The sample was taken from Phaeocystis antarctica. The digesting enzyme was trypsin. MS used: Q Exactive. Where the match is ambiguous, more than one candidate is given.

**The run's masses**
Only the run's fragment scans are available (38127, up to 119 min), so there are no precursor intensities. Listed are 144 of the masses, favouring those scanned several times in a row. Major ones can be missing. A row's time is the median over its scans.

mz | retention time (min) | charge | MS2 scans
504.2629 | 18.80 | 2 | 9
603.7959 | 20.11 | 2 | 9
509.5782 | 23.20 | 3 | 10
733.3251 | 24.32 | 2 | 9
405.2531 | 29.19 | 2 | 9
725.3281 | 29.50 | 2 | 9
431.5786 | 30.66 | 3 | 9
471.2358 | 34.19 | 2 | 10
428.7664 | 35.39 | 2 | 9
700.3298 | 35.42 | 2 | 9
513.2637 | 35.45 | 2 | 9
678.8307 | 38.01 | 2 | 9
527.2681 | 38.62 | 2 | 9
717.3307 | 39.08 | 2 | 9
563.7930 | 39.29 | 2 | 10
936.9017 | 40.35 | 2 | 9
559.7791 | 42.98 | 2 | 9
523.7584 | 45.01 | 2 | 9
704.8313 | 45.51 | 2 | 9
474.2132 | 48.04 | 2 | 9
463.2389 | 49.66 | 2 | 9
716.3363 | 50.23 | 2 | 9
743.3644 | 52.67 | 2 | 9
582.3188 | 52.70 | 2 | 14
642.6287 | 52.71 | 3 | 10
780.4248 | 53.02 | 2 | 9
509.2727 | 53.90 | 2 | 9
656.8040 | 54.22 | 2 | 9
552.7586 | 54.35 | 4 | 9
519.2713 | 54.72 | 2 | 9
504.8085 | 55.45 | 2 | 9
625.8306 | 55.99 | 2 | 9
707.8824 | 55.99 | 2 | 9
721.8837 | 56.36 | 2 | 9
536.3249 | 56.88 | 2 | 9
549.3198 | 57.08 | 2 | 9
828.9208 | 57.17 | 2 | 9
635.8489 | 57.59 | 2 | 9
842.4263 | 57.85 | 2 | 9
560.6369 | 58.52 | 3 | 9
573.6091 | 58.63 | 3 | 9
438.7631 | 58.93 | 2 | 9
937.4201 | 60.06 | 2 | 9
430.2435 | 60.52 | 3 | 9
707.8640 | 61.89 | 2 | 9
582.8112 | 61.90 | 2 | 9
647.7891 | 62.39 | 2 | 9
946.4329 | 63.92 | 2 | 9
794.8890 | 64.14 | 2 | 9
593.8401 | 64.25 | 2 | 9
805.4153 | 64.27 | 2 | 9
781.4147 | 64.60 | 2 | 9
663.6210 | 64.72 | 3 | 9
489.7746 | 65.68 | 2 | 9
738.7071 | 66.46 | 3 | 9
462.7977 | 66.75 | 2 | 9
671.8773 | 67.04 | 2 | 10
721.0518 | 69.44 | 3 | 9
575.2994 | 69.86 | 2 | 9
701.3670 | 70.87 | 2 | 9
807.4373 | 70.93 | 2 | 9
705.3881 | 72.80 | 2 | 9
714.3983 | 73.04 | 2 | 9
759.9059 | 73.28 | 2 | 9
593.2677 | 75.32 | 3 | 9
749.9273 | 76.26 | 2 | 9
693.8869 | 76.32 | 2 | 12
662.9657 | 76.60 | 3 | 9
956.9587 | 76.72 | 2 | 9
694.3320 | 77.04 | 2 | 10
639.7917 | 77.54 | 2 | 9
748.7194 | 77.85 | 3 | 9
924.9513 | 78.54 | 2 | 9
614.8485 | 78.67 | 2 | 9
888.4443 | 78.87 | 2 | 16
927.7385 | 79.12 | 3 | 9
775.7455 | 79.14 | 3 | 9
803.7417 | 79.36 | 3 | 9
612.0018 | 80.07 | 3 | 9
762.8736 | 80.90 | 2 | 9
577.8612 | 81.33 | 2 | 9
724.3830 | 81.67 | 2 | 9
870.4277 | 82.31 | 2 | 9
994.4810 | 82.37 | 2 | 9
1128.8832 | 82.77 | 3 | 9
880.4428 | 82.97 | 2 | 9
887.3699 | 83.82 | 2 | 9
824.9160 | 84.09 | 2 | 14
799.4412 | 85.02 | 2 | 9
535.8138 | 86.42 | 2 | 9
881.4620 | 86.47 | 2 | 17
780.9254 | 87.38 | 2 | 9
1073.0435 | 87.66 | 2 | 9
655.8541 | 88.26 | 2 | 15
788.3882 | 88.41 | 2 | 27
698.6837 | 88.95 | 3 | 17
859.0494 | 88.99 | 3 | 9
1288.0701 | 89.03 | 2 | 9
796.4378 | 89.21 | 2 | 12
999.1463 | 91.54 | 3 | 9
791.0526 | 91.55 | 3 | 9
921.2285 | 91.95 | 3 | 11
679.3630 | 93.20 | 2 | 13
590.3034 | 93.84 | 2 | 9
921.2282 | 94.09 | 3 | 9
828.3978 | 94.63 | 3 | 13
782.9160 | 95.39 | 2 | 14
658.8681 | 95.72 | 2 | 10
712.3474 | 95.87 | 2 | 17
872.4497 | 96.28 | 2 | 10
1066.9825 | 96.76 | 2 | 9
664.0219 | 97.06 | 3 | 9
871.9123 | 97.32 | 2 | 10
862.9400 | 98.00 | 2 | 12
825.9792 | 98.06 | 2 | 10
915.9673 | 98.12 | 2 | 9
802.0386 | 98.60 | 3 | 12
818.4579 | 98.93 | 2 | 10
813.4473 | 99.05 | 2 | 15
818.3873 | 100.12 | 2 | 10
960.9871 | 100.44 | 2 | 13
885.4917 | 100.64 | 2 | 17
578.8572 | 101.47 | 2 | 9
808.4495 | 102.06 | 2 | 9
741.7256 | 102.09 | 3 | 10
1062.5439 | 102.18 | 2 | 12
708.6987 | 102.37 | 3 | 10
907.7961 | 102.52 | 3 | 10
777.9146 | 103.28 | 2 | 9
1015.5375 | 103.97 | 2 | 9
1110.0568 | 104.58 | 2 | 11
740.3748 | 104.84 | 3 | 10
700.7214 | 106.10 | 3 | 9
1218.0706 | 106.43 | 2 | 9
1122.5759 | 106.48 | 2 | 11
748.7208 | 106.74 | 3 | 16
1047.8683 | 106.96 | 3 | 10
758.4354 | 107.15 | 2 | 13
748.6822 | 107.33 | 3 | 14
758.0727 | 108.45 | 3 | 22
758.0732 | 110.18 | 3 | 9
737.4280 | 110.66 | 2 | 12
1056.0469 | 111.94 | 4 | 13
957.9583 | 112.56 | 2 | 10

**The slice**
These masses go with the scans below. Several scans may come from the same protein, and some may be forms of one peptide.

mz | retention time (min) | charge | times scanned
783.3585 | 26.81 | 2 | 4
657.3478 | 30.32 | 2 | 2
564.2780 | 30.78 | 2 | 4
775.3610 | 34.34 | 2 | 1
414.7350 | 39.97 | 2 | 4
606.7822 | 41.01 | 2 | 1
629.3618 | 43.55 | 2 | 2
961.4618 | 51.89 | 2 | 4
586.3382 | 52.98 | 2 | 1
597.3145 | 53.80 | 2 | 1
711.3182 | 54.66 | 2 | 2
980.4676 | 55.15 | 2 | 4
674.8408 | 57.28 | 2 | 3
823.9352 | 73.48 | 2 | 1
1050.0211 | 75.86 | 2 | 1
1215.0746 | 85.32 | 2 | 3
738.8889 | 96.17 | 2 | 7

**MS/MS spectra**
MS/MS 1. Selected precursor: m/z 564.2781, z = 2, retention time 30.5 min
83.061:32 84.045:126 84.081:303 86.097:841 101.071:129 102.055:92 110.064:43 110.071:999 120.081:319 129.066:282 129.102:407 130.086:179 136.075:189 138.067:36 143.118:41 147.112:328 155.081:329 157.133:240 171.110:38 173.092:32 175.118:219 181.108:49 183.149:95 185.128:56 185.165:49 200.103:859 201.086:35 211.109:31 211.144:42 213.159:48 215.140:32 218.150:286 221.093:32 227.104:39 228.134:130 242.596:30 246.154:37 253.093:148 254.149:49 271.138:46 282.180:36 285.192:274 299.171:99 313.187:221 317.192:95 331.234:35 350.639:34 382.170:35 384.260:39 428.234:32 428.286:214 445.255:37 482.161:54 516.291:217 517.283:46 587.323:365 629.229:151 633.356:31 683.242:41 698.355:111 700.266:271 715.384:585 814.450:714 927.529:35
Marked peaks: 147.11 (y1 +K) | 218.15 (y2 +A) | 331.23 (y3 +L) | 428.29 (y4 +P) | 253.09 (b2 +HD) | 482.16 (b4 +DN) | 629.23 (b5 +F) | 700.27 (b6 +A) | 350.64 (b6++) | 129.10 (y1-H2O) | 130.09 (y1-NH3) | 683.24 (b6-NH3) | 282.18 (int APL) | 84.08 (imm K-NH3) | 86.10 (imm L/I) | 110.07 (imm H) | 120.08 (imm F)
Leading candidate: HDDNFAPLAK
ID confidence: confident
Could also be: none close
Protein: Isocitrate dehydrogenase (NADP(+)) (PANT1444_LOCUS1262, A0A7S0H6H7)
Probable co-eluting peptide: GAAIVQAAQAAR, 2+, precursor 563.82. Ions: 129.07 (b2) | 175.12 (y1) | 200.10 (b3) | 246.15 (y2) | 313.19 (b4) | 317.19 (y3) | 516.29 (y5) | 587.32 (y6) | 715.38 (y7) | 814.45 (y8)

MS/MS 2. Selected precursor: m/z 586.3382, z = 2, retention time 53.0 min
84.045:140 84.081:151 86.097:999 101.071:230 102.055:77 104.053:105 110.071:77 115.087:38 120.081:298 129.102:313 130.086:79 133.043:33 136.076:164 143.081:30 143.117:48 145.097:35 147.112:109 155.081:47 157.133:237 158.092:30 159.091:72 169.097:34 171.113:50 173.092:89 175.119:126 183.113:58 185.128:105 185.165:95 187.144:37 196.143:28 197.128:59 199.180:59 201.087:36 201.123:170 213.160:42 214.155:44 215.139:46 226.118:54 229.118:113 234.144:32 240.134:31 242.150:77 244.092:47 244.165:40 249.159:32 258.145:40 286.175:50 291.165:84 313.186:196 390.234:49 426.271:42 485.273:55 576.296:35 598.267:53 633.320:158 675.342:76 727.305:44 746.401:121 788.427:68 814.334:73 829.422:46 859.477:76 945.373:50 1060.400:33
Marked peaks: 147.11 (y1 +K) | 234.14 (y2 +S) | 291.17 (y3 +G) | 390.23 (y4 +V) | 576.30 (y6 +GE) | 633.32 (y7 +G) | 746.40 (y8 +L) | 185.13 (b2 +AI) | 313.19 (b3 +Q) | 426.27 (b4 +I) | 129.10 (y1-H2O) | 130.09 (y1-NH3) | 485.27 (y10-H2O++) | 157.13 (a2) | 244.09 (int GGE) | 84.05 (imm E-H2O) | 84.08 (imm K-NH3) | 86.10 (imm L/I) | 101.07 (imm Q) | 102.06 (imm E)
Leading candidate: AIQILGGEVGSK
ID confidence: confident
Could also be: none close
Protein: fumarate hydratase (PANT1444_LOCUS7463, A0A7S0HHY4)
Probable co-eluting peptide: LDMSEYMER, 2+, precursor 587.25. Ions: 175.12 (y1) | 229.12 (b2) | 598.27 (y4) | 727.31 (y5) | 814.33 (y6) | 945.37 (y7) | 1060.40 (y8)

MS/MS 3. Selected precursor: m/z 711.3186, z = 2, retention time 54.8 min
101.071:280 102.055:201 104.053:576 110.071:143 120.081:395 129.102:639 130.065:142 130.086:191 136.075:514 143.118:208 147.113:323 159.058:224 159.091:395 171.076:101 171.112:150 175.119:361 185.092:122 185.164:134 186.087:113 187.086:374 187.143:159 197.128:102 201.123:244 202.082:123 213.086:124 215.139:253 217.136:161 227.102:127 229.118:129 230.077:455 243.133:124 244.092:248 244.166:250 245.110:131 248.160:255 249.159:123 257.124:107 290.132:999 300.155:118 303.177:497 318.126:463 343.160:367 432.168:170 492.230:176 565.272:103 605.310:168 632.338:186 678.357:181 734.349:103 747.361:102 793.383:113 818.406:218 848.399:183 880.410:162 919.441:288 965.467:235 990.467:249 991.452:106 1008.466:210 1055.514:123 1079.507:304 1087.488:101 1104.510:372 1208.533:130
Marked peaks: 147.11 (y1 +K) | 248.16 (y2 +T) | 492.23 (y4 +ED) | 605.31 (y5 +L) | 734.35 (y6 +E) | 848.40 (y7 +N) | 919.44 (y8 +A) | 990.47 (y9 +A) | 1104.51 (y10 +N) | 318.13 (b2 +MW) | 432.17 (b3 +N) | 129.10 (y1-H2O) | 130.09 (y1-NH3) | 1087.49 (y10-NH3) | 290.13 (a2) | 257.12 (int NAA) | 102.06 (imm E) | 104.05 (imm M) | 159.09 (imm W)
Leading candidate: MWNAANELEDTK
ID confidence: confident
Could also be: none close
Protein: Isocitrate dehydrogenase (NADP(+)) (PANT1444_LOCUS1262, A0A7S0H6H7)

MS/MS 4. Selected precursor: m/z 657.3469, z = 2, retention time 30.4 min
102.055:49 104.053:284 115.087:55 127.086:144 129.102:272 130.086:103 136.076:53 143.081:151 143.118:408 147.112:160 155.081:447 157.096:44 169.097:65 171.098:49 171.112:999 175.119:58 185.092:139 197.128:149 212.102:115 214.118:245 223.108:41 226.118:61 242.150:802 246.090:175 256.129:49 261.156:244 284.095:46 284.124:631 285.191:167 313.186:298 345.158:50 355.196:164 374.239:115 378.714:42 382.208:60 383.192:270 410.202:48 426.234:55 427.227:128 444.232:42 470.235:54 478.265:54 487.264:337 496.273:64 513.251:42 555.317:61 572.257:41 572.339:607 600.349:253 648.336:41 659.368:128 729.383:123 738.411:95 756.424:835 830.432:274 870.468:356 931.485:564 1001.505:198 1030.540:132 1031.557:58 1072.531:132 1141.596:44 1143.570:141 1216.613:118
Marked peaks: 147.11 (y1 +K) | 261.16 (y2 +N) | 374.24 (y3 +L) | 572.34 (y5 +PT) | 659.37 (y6 +S) | 756.42 (y7 +P) | 378.71 (y7++) | 870.47 (y8 +N) | 1001.51 (y9 +M) | 1143.57 (y11 +AA) | 171.11 (b2 +VA) | 242.15 (b3 +A) | 313.19 (b4 +A) | 129.10 (y1-H2O) | 130.09 (y1-NH3) | 555.32 (y5-NH3) | 738.41 (y7-H2O) | 427.23 (y8-NH3++) | 143.12 (a2) | 285.19 (a4) | 648.34 (precursor-H2O++) | 115.09 (int AA-CO) | 143.08 (int AA) | 157.10 (int PS-CO) | 185.09 (int PS) | 212.10 (int NP) | 214.12 (int AAA) | 246.09 (int MN) | 345.16 (int AAAM) | 383.19 (int PSPT) | 426.23 (int PTLN) | 496.27 (int PSPTL) | 104.05 (imm M)
Leading candidate: VAAAMNPSPTLNK
ID confidence: confident
Could also be: none close
Protein: Isocitrate dehydrogenase (NADP(+)) (PANT1444_LOCUS1262, A0A7S0H6H7)

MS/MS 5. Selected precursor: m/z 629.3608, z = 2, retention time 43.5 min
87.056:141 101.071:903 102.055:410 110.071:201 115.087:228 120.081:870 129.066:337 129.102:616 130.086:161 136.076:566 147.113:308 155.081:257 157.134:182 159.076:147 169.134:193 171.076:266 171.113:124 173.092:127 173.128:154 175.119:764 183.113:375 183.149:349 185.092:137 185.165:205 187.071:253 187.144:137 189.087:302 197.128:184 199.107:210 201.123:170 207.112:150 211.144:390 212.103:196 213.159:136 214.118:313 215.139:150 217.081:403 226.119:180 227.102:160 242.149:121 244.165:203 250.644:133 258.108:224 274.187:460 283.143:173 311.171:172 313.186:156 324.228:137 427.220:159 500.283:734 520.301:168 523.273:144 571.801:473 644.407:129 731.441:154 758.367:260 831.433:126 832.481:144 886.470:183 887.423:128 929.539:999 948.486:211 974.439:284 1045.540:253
Marked peaks: 175.12 (y1 +R) | 644.41 (y6) | 731.44 (y7 +S) | 832.48 (y8 +T) | 929.54 (y9 +P) | 201.12 (b2 +VT) | 520.30 (y10-H2O++) | 183.11 (b2-H2O) | 311.17 (b3-H2O) | 173.13 (a2) | 101.07 (imm Q)
Leading candidate: VTQPTSGLSVIR
ID confidence: confident
Could also be: none close
Protein: Cullin family profile domain-containing protein (PANT1444_LOCUS18877, A0A7S0I076)

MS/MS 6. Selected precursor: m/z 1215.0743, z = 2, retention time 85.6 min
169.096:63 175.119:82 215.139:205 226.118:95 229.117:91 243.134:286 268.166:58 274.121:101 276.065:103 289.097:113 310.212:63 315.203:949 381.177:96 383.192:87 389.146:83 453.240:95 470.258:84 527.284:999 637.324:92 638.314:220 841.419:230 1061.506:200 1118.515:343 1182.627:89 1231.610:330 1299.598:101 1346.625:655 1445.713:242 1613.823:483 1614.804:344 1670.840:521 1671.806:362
Marked peaks: 315.20 (y3 +PAK) | 527.28 (y5 +PD) | 841.42 (y7 +WQ) | 1061.51 (y9 +GY) | 1118.52 (y10 +G) | 1231.61 (y11 +L) | 1346.63 (y12 +D) | 1445.71 (y13 +V) | 1670.84 (y16 +GPA) | 243.13 (b2 +EL) | 637.32 (y6-H2O) | 638.31 (y6-NH3) | 453.24 (b4-H2O) | 215.14 (a2) | 169.10 (int PA) | 226.12 (int QP) | 229.12 (int ID) | 268.17 (int PAV) | 276.07 (int DC[+57.0215]) | 289.10 (int C[+57.0215]Q) | 381.18 (int PDPA) | 383.19 (int PAVD) | 389.15 (int IDC[+57.0215])
Leading candidate: ELIDC[+57.0215]QGPAVDLGGYWQPDPAK
ID confidence: confident
Could also be: none close
Protein: Isocitrate dehydrogenase (NADP(+)) (PANT1444_LOCUS1262, A0A7S0H6H7)

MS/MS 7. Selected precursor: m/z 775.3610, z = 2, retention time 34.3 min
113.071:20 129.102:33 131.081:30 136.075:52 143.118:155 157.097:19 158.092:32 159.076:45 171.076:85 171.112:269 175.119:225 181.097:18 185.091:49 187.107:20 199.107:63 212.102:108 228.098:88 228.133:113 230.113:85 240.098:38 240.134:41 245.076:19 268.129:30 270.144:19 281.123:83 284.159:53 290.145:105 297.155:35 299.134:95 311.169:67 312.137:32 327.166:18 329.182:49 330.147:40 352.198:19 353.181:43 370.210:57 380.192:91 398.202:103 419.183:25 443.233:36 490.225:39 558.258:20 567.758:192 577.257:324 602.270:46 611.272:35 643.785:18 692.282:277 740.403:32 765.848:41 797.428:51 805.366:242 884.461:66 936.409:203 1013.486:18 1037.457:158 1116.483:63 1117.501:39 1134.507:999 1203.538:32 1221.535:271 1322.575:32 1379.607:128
Marked peaks: 175.12 (y1 +R) | 290.15 (y2 +D) | 419.18 (y3 +E) | 490.23 (y4 +A) | 577.26 (y5 +S) | 692.28 (y6 +D) | 805.37 (y7 +I) | 936.41 (y8 +M) | 1037.46 (y9 +T) | 1134.51 (y10 +P) | 567.76 (y10++) | 1221.54 (y11 +S) | 611.27 (y11++) | 1322.58 (y12 +T) | 1379.61 (y13 +G) | 171.11 (b2 +VA) | 228.13 (b3 +G) | 329.18 (b4 +T) | 158.09 (y1-NH3) | 1203.54 (y11-H2O) | 602.27 (y11-H2O++) | 311.17 (b4-H2O) | 398.20 (b5-H2O) | 143.12 (a2) | 131.08 (int GT-CO) | 157.10 (int SP-CO) | 159.08 (int GT) | 181.10 (int PT-H2O) | 185.09 (int SP) | 199.11 (int PT) | 212.10 (int AGT-H2O) | 230.11 (int AGT) | 245.08 (int ED) | 312.14 (int PTM-H2O) | 330.15 (int PTM) | 443.23 (int PTMI) | 558.26 (int PTMID)
Leading candidate: VAGTSPTMIDSAEDR
ID confidence: confident
Could also be: none close
Protein: a variant or close relative of carbamoyl-phosphate synthase (ammonia) (PANT1444_LOCUS1859, A0A7S0E0L7)

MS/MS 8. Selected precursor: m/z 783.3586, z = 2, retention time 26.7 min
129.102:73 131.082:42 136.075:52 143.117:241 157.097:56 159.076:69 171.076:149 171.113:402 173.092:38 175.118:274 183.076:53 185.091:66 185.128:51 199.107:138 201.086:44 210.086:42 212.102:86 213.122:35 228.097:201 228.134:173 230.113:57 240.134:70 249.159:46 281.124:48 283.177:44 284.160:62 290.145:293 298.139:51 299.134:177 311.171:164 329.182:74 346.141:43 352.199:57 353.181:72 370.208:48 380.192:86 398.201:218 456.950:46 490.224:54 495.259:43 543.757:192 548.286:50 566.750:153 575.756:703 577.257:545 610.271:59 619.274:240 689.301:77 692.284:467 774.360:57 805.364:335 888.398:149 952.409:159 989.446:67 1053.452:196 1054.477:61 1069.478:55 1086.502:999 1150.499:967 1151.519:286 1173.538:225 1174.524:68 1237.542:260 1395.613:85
Against scan 7, this peptide measures about 16.00 Da heavier. Recurring here: that scan's b3, b4, y1, y2, y4, y5, y6 and y7. Moved by the same mass, divided by the ion's charge: scan 7's y8 to 952.41, y9 to 1053.45, y10 to 1150.50, y10++ to 575.76, y11 to 1237.54.
Marked peaks: 175.12 (y1 +R) | 290.15 (y2 +D) | 490.22 (y4 +AE) | 577.26 (y5 +S) | 692.28 (y6 +D) | 805.36 (y7 +I) | 952.41 (y8 +M[+15.9949]) | 1053.45 (y9 +T) | 1150.50 (y10 +P) | 575.76 (y10++) | 1237.54 (y11 +S) | 619.27 (y11++) | 1395.61 (y13 +GT) | 171.11 (b2 +VA) | 228.13 (b3 +G) | 329.18 (b4 +T) | 989.45 (y9-CH4SO) | 1086.50 (y10-CH4SO) | 543.76 (y10-CH4SO++) | 566.75 (y10-H2O++) | 1173.54 (y11-CH4SO) | 610.27 (y11-H2O++) | 689.30 (y13-H2O++) | 311.17 (b4-H2O) | 398.20 (b5-H2O) | 495.26 (b6-H2O) | 143.12 (a2) | 774.36 (precursor-H2O++) | 131.08 (int GT-CO) | 157.10 (int SP-CO) | 159.08 (int GT) | 173.09 (int AE-CO) | 183.08 (int AE-H2O) | 185.09 (int SP) | 199.11 (int PT) | 201.09 (int AE) | 212.10 (int AGT-H2O) | 230.11 (int AGT) | 346.14 (int PTM[+15.9949])
Leading candidate: VAGTSPTM[+15.9949]IDSAEDR
ID confidence: confident
Could also be: none close
Protein: a variant or close relative of carbamoyl-phosphate synthase (ammonia) (PANT1444_LOCUS1859, A0A7S0E0L7)

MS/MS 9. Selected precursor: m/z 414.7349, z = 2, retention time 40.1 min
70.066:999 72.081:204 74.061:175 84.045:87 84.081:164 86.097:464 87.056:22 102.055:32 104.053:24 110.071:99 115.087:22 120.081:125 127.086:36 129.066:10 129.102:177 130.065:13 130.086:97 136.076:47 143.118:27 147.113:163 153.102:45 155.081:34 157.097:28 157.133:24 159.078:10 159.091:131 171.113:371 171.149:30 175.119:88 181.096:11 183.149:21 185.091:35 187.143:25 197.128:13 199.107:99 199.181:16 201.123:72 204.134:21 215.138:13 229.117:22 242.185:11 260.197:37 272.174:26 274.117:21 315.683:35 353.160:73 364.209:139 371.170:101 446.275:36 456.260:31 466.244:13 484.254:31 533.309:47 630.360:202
Marked peaks: 147.11 (y1 +K) | 260.20 (y2 +L) | 446.28 (y3 +W) | 533.31 (y4 +S) | 630.36 (y5 +P) | 315.68 (y5++) | 364.21 (y6++ +P) | 199.11 (b2 +TP) | 129.10 (y1-H2O) | 130.09 (y1-NH3) | 242.19 (y2-H2O) | 181.10 (b2-H2O) | 74.06 (a1) | 171.11 (a2) | 157.10 (int PS-CO) | 185.09 (int PS) | 274.12 (int SW) | 353.16 (int PSW-H2O) | 371.17 (int PSW) | 484.25 (int PSWL) | 70.07 (imm P) | 84.08 (imm K-NH3) | 86.10 (imm L/I) | 159.09 (imm W)
Leading candidate: TPPSWLK
ID confidence: confident
Could also be: none close
Protein: Small ribosomal subunit protein uS15 N-terminal domain-containing protein (PANT1444_LOCUS15265, A0A7S0HSF7)

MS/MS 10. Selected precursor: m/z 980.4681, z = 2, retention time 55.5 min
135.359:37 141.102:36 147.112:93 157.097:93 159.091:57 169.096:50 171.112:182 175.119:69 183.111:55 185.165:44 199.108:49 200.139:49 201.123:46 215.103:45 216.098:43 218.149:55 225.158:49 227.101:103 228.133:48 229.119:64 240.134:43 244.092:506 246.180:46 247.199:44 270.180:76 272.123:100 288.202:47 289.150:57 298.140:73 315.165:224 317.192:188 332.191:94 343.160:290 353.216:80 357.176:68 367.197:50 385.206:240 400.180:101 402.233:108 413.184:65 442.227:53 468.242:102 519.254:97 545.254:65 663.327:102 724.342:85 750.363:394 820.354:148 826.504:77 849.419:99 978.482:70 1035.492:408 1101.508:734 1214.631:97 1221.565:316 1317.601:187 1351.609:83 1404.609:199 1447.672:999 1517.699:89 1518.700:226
Marked peaks: 147.11 (y1 +K) | 218.15 (y2 +A) | 332.19 (y3 +N) | 663.33 (y6 +TTE) | 750.36 (y7 +S) | 849.42 (y8 +V) | 978.48 (y9 +E) | 1035.49 (y10 +G) | 1221.57 (y11 +W) | 1447.67 (y13 +PE) | 724.34 (y13++) | 171.11 (b2 +IG) | 270.18 (b3 +V) | 385.21 (b4 +D) | 200.14 (y2-H2O) | 201.12 (y2-NH3) | 315.17 (y3-NH3) | 545.25 (y5-NH3) | 367.20 (b4-H2O) | 157.10 (int GV) | 199.11 (int PE-CO) | 215.10 (int VD) | 216.10 (int DQ-CO) | 227.10 (int PE) | 229.12 (int EV) | 244.09 (int DQ) | 272.12 (int GVD) | 343.16 (int VDQ) | 400.18 (int GVDQ) | 159.09 (imm W)
Leading candidate: IGVDQPEWGEVSTTENAK
ID confidence: confident
Could also be: none close
Protein: carbamoyl-phosphate synthase (ammonia) (PANT1444_LOCUS1859, A0A7S0E0L7)

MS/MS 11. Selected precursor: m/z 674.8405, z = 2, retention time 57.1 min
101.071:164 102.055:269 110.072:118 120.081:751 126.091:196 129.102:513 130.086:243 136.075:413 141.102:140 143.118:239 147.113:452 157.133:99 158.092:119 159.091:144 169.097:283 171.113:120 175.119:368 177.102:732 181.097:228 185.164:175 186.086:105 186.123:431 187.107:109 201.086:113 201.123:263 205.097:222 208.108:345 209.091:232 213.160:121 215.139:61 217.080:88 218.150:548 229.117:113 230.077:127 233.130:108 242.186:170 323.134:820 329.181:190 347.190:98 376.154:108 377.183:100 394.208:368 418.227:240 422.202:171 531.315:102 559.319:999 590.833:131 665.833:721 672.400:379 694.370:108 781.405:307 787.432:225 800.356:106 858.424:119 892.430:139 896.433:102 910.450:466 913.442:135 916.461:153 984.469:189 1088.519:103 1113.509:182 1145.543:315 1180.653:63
Marked peaks: 147.11 (y1 +K) | 218.15 (y2 +A) | 347.19 (y3 +E) | 418.23 (y4 +A) | 531.32 (y5 +L) | 694.37 (y6 +Y) | 781.41 (y7 +S) | 910.45 (y8 +E) | 129.10 (y1-H2O) | 130.09 (y1-NH3) | 201.12 (y2-NH3) | 329.18 (y3-H2O) | 892.43 (y8-H2O) | 208.11 (b2-H2O) | 209.09 (b2-NH3) | 323.13 (b3-NH3) | 422.20 (b4-NH3) | 800.36 (b7-H2O) | 913.44 (b8-H2O) | 984.47 (b9-H2O) | 1113.51 (b10-H2O) | 101.07 (a1) | 665.83 (precursor-H2O++) | 201.09 (int AE) | 217.08 (int ES) | 229.12 (int VE) | 102.06 (imm E) | 136.08 (imm Y)
Leading candidate: QPNVESYLAEAK
ID confidence: confident
Could also be: none close
Protein: carbamoyl-phosphate synthase (ammonia) (PANT1444_LOCUS1859, A0A7S0E0L7)

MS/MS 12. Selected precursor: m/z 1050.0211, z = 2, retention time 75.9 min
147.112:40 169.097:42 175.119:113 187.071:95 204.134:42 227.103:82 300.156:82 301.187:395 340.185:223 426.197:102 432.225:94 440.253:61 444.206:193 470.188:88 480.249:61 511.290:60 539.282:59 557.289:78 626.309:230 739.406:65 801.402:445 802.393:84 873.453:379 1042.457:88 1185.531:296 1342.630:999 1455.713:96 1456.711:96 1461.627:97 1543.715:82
Marked peaks: 147.11 (y1 +K) | 204.13 (y2 +G) | 301.19 (y3 +P) | 432.23 (y4 +M) | 873.45 (y9) | 1342.63 (y13) | 1455.71 (y14 +L) | 444.21 (b5) | 557.29 (b6 +I) | 426.20 (b5-H2O) | 539.28 (b6-H2O) | 626.31 (b7-H2O) | 739.41 (b8-H2O) | 187.07 (int GE) | 227.10 (int PE) | 300.16 (int LGE) | 340.19 (int LPE) | 470.19 (int PENE) | 1456.71 (y14 iso1)
Leading candidate: SGLGEISLPENEPGSSIMPGK
ID confidence: fairly confident
Could also be: none close
Protein: fumarate hydratase (PANT1444_LOCUS7463, A0A7S0HHY4)

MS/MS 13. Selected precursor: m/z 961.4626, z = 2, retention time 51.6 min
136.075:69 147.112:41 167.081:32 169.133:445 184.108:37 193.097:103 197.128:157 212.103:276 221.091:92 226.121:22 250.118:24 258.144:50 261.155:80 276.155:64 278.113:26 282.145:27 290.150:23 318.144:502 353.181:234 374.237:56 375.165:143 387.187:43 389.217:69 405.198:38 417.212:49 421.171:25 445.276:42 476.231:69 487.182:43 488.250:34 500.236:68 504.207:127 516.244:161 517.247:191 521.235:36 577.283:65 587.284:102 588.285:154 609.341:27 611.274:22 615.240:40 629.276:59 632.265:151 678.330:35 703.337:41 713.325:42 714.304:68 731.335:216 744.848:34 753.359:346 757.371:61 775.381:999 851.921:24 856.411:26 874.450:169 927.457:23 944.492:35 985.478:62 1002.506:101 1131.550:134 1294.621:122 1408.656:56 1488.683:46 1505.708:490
Marked peaks: 147.11 (y1 +K) | 276.16 (y2 +E) | 405.20 (y3 +E) | 476.23 (y4 +A) | 577.28 (y5 +T) | 678.33 (y6 +T) | 775.38 (y7 +P) | 874.45 (y8 +V) | 1002.51 (y9 +Q) | 1131.55 (y10 +E) | 1294.62 (y11 +Y) | 1408.66 (y12 +N) | 1505.71 (y13 +P) | 753.36 (y13++) | 221.09 (b2 +GY) | 318.14 (b3 +P) | 417.21 (b4 +V) | 258.14 (y2-H2O) | 387.19 (y3-H2O) | 757.37 (y7-H2O) | 985.48 (y9-NH3) | 1488.68 (y13-NH3) | 744.85 (y13-NH3++) | 193.10 (a2) | 290.15 (a3) | 389.22 (a4) | 169.13 (int PV-CO) | 184.11 (int PN-CO) | 197.13 (int PV) | 212.10 (int PN) | 250.12 (int NY-CO) | 278.11 (int NY) | 375.17 (int PNY) | 421.17 (int YEQ) | 500.24 (int PTTAE) | 504.21 (int PNYE) | 629.28 (int PTTAEE) | 632.27 (int PNYEQ) | 731.34 (int PNYEQV) | 136.08 (imm Y)
Leading candidate: GYPVPNYEQVPTTAEEK
ID confidence: confident
Could also be: none close
Protein: Isocitrate dehydrogenase (NADP(+)) (PANT1444_LOCUS1262, A0A7S0H6H7)

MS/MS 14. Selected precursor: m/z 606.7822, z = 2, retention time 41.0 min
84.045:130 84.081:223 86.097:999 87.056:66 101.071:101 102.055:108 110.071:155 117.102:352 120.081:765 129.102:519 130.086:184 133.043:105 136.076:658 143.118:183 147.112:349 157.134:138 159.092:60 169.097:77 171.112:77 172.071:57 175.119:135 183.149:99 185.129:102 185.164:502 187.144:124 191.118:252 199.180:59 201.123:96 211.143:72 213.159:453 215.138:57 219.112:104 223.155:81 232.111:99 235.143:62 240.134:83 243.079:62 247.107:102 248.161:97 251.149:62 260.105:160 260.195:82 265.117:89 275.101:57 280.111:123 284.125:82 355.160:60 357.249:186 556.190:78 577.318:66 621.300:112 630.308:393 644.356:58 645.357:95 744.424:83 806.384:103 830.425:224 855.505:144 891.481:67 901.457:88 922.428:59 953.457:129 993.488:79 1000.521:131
Marked peaks: 147.11 (y1 +K) | 248.16 (y2 +T) | 577.32 (y5 +TDL) | 806.38 (y7 +ND) | 953.46 (y8 +F) | 260.11 (b2 +VC[+57.0215]) | 129.10 (y1-H2O) | 130.09 (y1-NH3) | 232.11 (a2) | 84.08 (imm K-NH3) | 86.10 (imm L/I) | 87.06 (imm N) | 120.08 (imm F) | 133.04 (imm C(cam))
Leading candidate: VC[+57.0215]FNDTDLTK
ID confidence: confident
Could also be: none close
Protein: carbamoyl-phosphate synthase (ammonia) (PANT1444_LOCUS1859, A0A7S0E0L7)

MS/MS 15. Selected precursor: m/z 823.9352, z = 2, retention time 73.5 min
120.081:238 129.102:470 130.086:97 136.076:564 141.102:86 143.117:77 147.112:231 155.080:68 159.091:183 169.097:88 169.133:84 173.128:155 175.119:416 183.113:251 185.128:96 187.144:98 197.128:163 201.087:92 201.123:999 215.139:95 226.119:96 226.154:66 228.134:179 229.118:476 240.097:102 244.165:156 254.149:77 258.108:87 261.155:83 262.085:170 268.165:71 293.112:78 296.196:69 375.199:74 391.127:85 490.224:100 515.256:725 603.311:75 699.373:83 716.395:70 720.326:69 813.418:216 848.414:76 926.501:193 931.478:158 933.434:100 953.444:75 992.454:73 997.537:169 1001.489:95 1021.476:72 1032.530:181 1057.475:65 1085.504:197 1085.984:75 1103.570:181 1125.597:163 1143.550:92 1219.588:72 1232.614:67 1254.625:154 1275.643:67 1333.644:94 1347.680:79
Marked peaks: 147.11 (y1 +K) | 261.16 (y2 +N) | 375.20 (y3 +N) | 490.22 (y4 +D) | 603.31 (y5 +L) | 1032.53 (y9) | 1103.57 (y10 +A) | 1232.61 (y11 +E) | 1333.64 (y12 +T) | 201.12 (b2 +VT) | 931.48 (b9) | 129.10 (y1-H2O) | 130.09 (y1-NH3) | 699.37 (y6-NH3) | 183.11 (b2-H2O) | 296.20 (b3-H2O) | 173.13 (a2)
Leading candidate: VTLTEATSQLLDNNK
ID confidence: confident
Could also be: none close
Protein: Isocitrate dehydrogenase (NADP(+)) (PANT1444_LOCUS1262, A0A7S0H6H7)

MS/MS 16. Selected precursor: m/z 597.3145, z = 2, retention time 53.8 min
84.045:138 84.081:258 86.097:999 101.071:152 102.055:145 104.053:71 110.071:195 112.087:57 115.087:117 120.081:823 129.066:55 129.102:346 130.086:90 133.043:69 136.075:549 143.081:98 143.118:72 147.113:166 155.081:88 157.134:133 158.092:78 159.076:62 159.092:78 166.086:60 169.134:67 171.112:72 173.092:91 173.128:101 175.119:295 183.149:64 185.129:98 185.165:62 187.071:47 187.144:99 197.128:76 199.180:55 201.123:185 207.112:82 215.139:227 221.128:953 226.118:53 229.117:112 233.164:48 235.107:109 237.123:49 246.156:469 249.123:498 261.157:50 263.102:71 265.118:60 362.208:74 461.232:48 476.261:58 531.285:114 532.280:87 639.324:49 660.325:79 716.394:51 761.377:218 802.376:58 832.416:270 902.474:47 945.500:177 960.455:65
Marked peaks: 175.12 (y1 +R) | 246.16 (y2 +A) | 531.29 (y5 +VAD) | 660.33 (y6 +E) | 761.38 (y7 +T) | 832.42 (y8 +A) | 945.50 (y9 +L) | 249.12 (b2 +TF) | 362.21 (b3 +L) | 158.09 (y1-NH3) | 221.13 (a2) | 143.12 (int VA-CO) | 155.08 (int AT-H2O) | 157.13 (int LA-CO) | 159.08 (int AD-CO) | 171.11 (int VA) | 173.09 (int AT) | 185.13 (int LA) | 187.07 (int AD) | 201.12 (int EV-CO) | 229.12 (int EV) | 233.16 (int FL-CO) | 261.16 (int FL) | 84.05 (imm E-H2O) | 86.10 (imm L/I) | 102.06 (imm E) | 112.09 (imm R-NH3) | 120.08 (imm F)
Leading candidate: TFLATEVADAR
ID confidence: confident
Could also be: none close
Protein: Isocitrate dehydrogenase (NADP(+)) (PANT1444_LOCUS1262, A0A7S0H6H7)

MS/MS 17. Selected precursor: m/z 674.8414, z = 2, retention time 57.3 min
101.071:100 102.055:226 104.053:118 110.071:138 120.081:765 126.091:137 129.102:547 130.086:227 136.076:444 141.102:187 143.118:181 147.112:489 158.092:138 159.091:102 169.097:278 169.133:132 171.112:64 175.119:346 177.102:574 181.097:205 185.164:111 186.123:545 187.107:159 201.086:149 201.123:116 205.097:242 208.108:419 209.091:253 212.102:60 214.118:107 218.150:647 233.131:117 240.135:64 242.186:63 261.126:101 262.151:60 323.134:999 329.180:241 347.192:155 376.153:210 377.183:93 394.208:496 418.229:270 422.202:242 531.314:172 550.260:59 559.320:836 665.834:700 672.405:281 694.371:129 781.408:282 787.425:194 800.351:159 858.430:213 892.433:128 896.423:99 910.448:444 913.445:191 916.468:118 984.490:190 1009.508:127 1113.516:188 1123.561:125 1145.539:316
The same precursor as scan 11 and at about the same time. Recurring here: that scan's y1, y2, y3, y4, y5, y6, y7 and y8.
Marked peaks: 147.11 (y1 +K) | 218.15 (y2 +A) | 347.19 (y3 +E) | 418.23 (y4 +A) | 531.31 (y5 +L) | 694.37 (y6 +Y) | 781.41 (y7 +S) | 910.45 (y8 +E) | 1123.56 (y10 +NV) | 129.10 (y1-H2O) | 130.09 (y1-NH3) | 201.12 (y2-NH3) | 329.18 (y3-H2O) | 892.43 (y8-H2O) | 208.11 (b2-H2O) | 209.09 (b2-NH3) | 323.13 (b3-NH3) | 422.20 (b4-NH3) | 550.26 (b5-H2O) | 800.35 (b7-H2O) | 913.45 (b8-H2O) | 1113.52 (b10-H2O) | 101.07 (a1) | 665.83 (precursor-H2O++) | 186.12 (int NV-CO) | 201.09 (int AE) | 212.10 (int PN) | 214.12 (int NV) | 102.06 (imm E) | 136.08 (imm Y)
Leading candidate: QPNVESYLAEAK
ID confidence: confident
Could also be: none close
Protein: carbamoyl-phosphate synthase (ammonia) (PANT1444_LOCUS1859, A0A7S0E0L7)

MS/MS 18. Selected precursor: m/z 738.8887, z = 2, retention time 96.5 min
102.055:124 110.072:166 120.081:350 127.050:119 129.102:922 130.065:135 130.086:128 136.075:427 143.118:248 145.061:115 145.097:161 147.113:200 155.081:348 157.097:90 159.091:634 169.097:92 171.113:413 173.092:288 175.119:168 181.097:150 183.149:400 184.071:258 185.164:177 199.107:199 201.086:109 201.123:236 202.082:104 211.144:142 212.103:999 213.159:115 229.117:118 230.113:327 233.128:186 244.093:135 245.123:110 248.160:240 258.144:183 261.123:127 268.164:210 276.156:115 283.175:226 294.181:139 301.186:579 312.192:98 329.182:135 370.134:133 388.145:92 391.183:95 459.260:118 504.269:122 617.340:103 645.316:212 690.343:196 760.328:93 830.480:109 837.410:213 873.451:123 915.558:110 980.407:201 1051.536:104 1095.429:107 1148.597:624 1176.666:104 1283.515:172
Marked peaks: 147.11 (y1 +K) | 276.16 (y2 +E) | 391.18 (y3 +D) | 504.27 (y4 +L) | 690.34 (y5 +W) | 837.41 (y6 +F) | 1051.54 (y8 +TI) | 1148.60 (y9 +P) | 173.09 (b2 +AT) | 230.11 (b3 +G) | 329.18 (b4 +V) | 129.10 (y1-H2O) | 130.09 (y1-NH3) | 258.14 (y2-H2O) | 155.08 (b2-H2O) | 212.10 (b3-H2O) | 145.10 (a2) | 301.19 (a4) | 294.18 (int PTI-H2O) | 312.19 (int PTI) | 459.26 (int PTIF) | 102.06 (imm E) | 120.08 (imm F) | 159.09 (imm W)
Leading candidate: ATGVPTIFWLDEK
ID confidence: confident
Could also be: none close
Protein: Isocitrate dehydrogenase (NADP(+)) (PANT1444_LOCUS1262, A0A7S0H6H7)

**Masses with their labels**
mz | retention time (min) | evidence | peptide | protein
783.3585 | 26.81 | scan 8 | VAGTSPTM[+15.9949]IDSAEDR | a variant or close relative of carbamoyl-phosphate synthase (ammonia) (A0A7S0E0L7)
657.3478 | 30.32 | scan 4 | VAAAMNPSPTLNK | Isocitrate dehydrogenase (NADP(+)) (A0A7S0H6H7)
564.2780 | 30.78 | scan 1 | HDDNFAPLAK | Isocitrate dehydrogenase (NADP(+)) (A0A7S0H6H7)
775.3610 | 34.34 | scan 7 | VAGTSPTMIDSAEDR | a variant or close relative of carbamoyl-phosphate synthase (ammonia) (A0A7S0E0L7)
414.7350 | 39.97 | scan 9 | TPPSWLK | Small ribosomal subunit protein uS15 N-terminal domain-containing protein (A0A7S0HSF7)
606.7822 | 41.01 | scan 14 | VC[+57.0215]FNDTDLTK | carbamoyl-phosphate synthase (ammonia) (A0A7S0E0L7)
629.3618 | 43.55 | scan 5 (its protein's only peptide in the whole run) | VTQPTSGLSVIR | Cullin family profile domain-containing protein (A0A7S0I076) (rests on one peptide)
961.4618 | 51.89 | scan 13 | GYPVPNYEQVPTTAEEK | Isocitrate dehydrogenase (NADP(+)) (A0A7S0H6H7)
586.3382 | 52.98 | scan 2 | AIQILGGEVGSK | fumarate hydratase (A0A7S0HHY4)
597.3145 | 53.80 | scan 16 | TFLATEVADAR | Isocitrate dehydrogenase (NADP(+)) (A0A7S0H6H7)
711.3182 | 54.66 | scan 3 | MWNAANELEDTK | Isocitrate dehydrogenase (NADP(+)) (A0A7S0H6H7)
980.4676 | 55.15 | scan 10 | IGVDQPEWGEVSTTENAK | carbamoyl-phosphate synthase (ammonia) (A0A7S0E0L7)
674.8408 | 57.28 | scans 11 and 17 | QPNVESYLAEAK | carbamoyl-phosphate synthase (ammonia) (A0A7S0E0L7)
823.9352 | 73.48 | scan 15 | VTLTEATSQLLDNNK | Isocitrate dehydrogenase (NADP(+)) (A0A7S0H6H7)
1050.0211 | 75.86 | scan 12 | SGLGEISLPENEPGSSIMPGK | fumarate hydratase (A0A7S0HHY4)
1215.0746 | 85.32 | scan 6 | ELIDC[+57.0215]QGPAVDLGGYWQPDPAK | Isocitrate dehydrogenase (NADP(+)) (A0A7S0H6H7)
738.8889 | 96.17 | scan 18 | ATGVPTIFWLDEK | Isocitrate dehydrogenase (NADP(+)) (A0A7S0H6H7)

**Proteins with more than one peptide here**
- Scans 1, 3, 4, 6, 13, 15, 16 and 18: 8 peptides of Isocitrate dehydrogenase (NADP(+)) (PANT1444_LOCUS1262, A0A7S0H6H7). These scans cover residues 128-144, 259-269, 388-399, 505-517, 657-671, 700-709 and 721-755 of its 761 residues.
- Scans 2 and 12: 2 peptides of fumarate hydratase (PANT1444_LOCUS7463, A0A7S0HHY4). These scans cover residues 143-154 and 333-353 of its 497 residues.
- Scans 7, 8, 10, 11, 14 and 17: 4 peptides of carbamoyl-phosphate synthase (ammonia) (PANT1444_LOCUS1859, A0A7S0E0L7) or of its close relatives.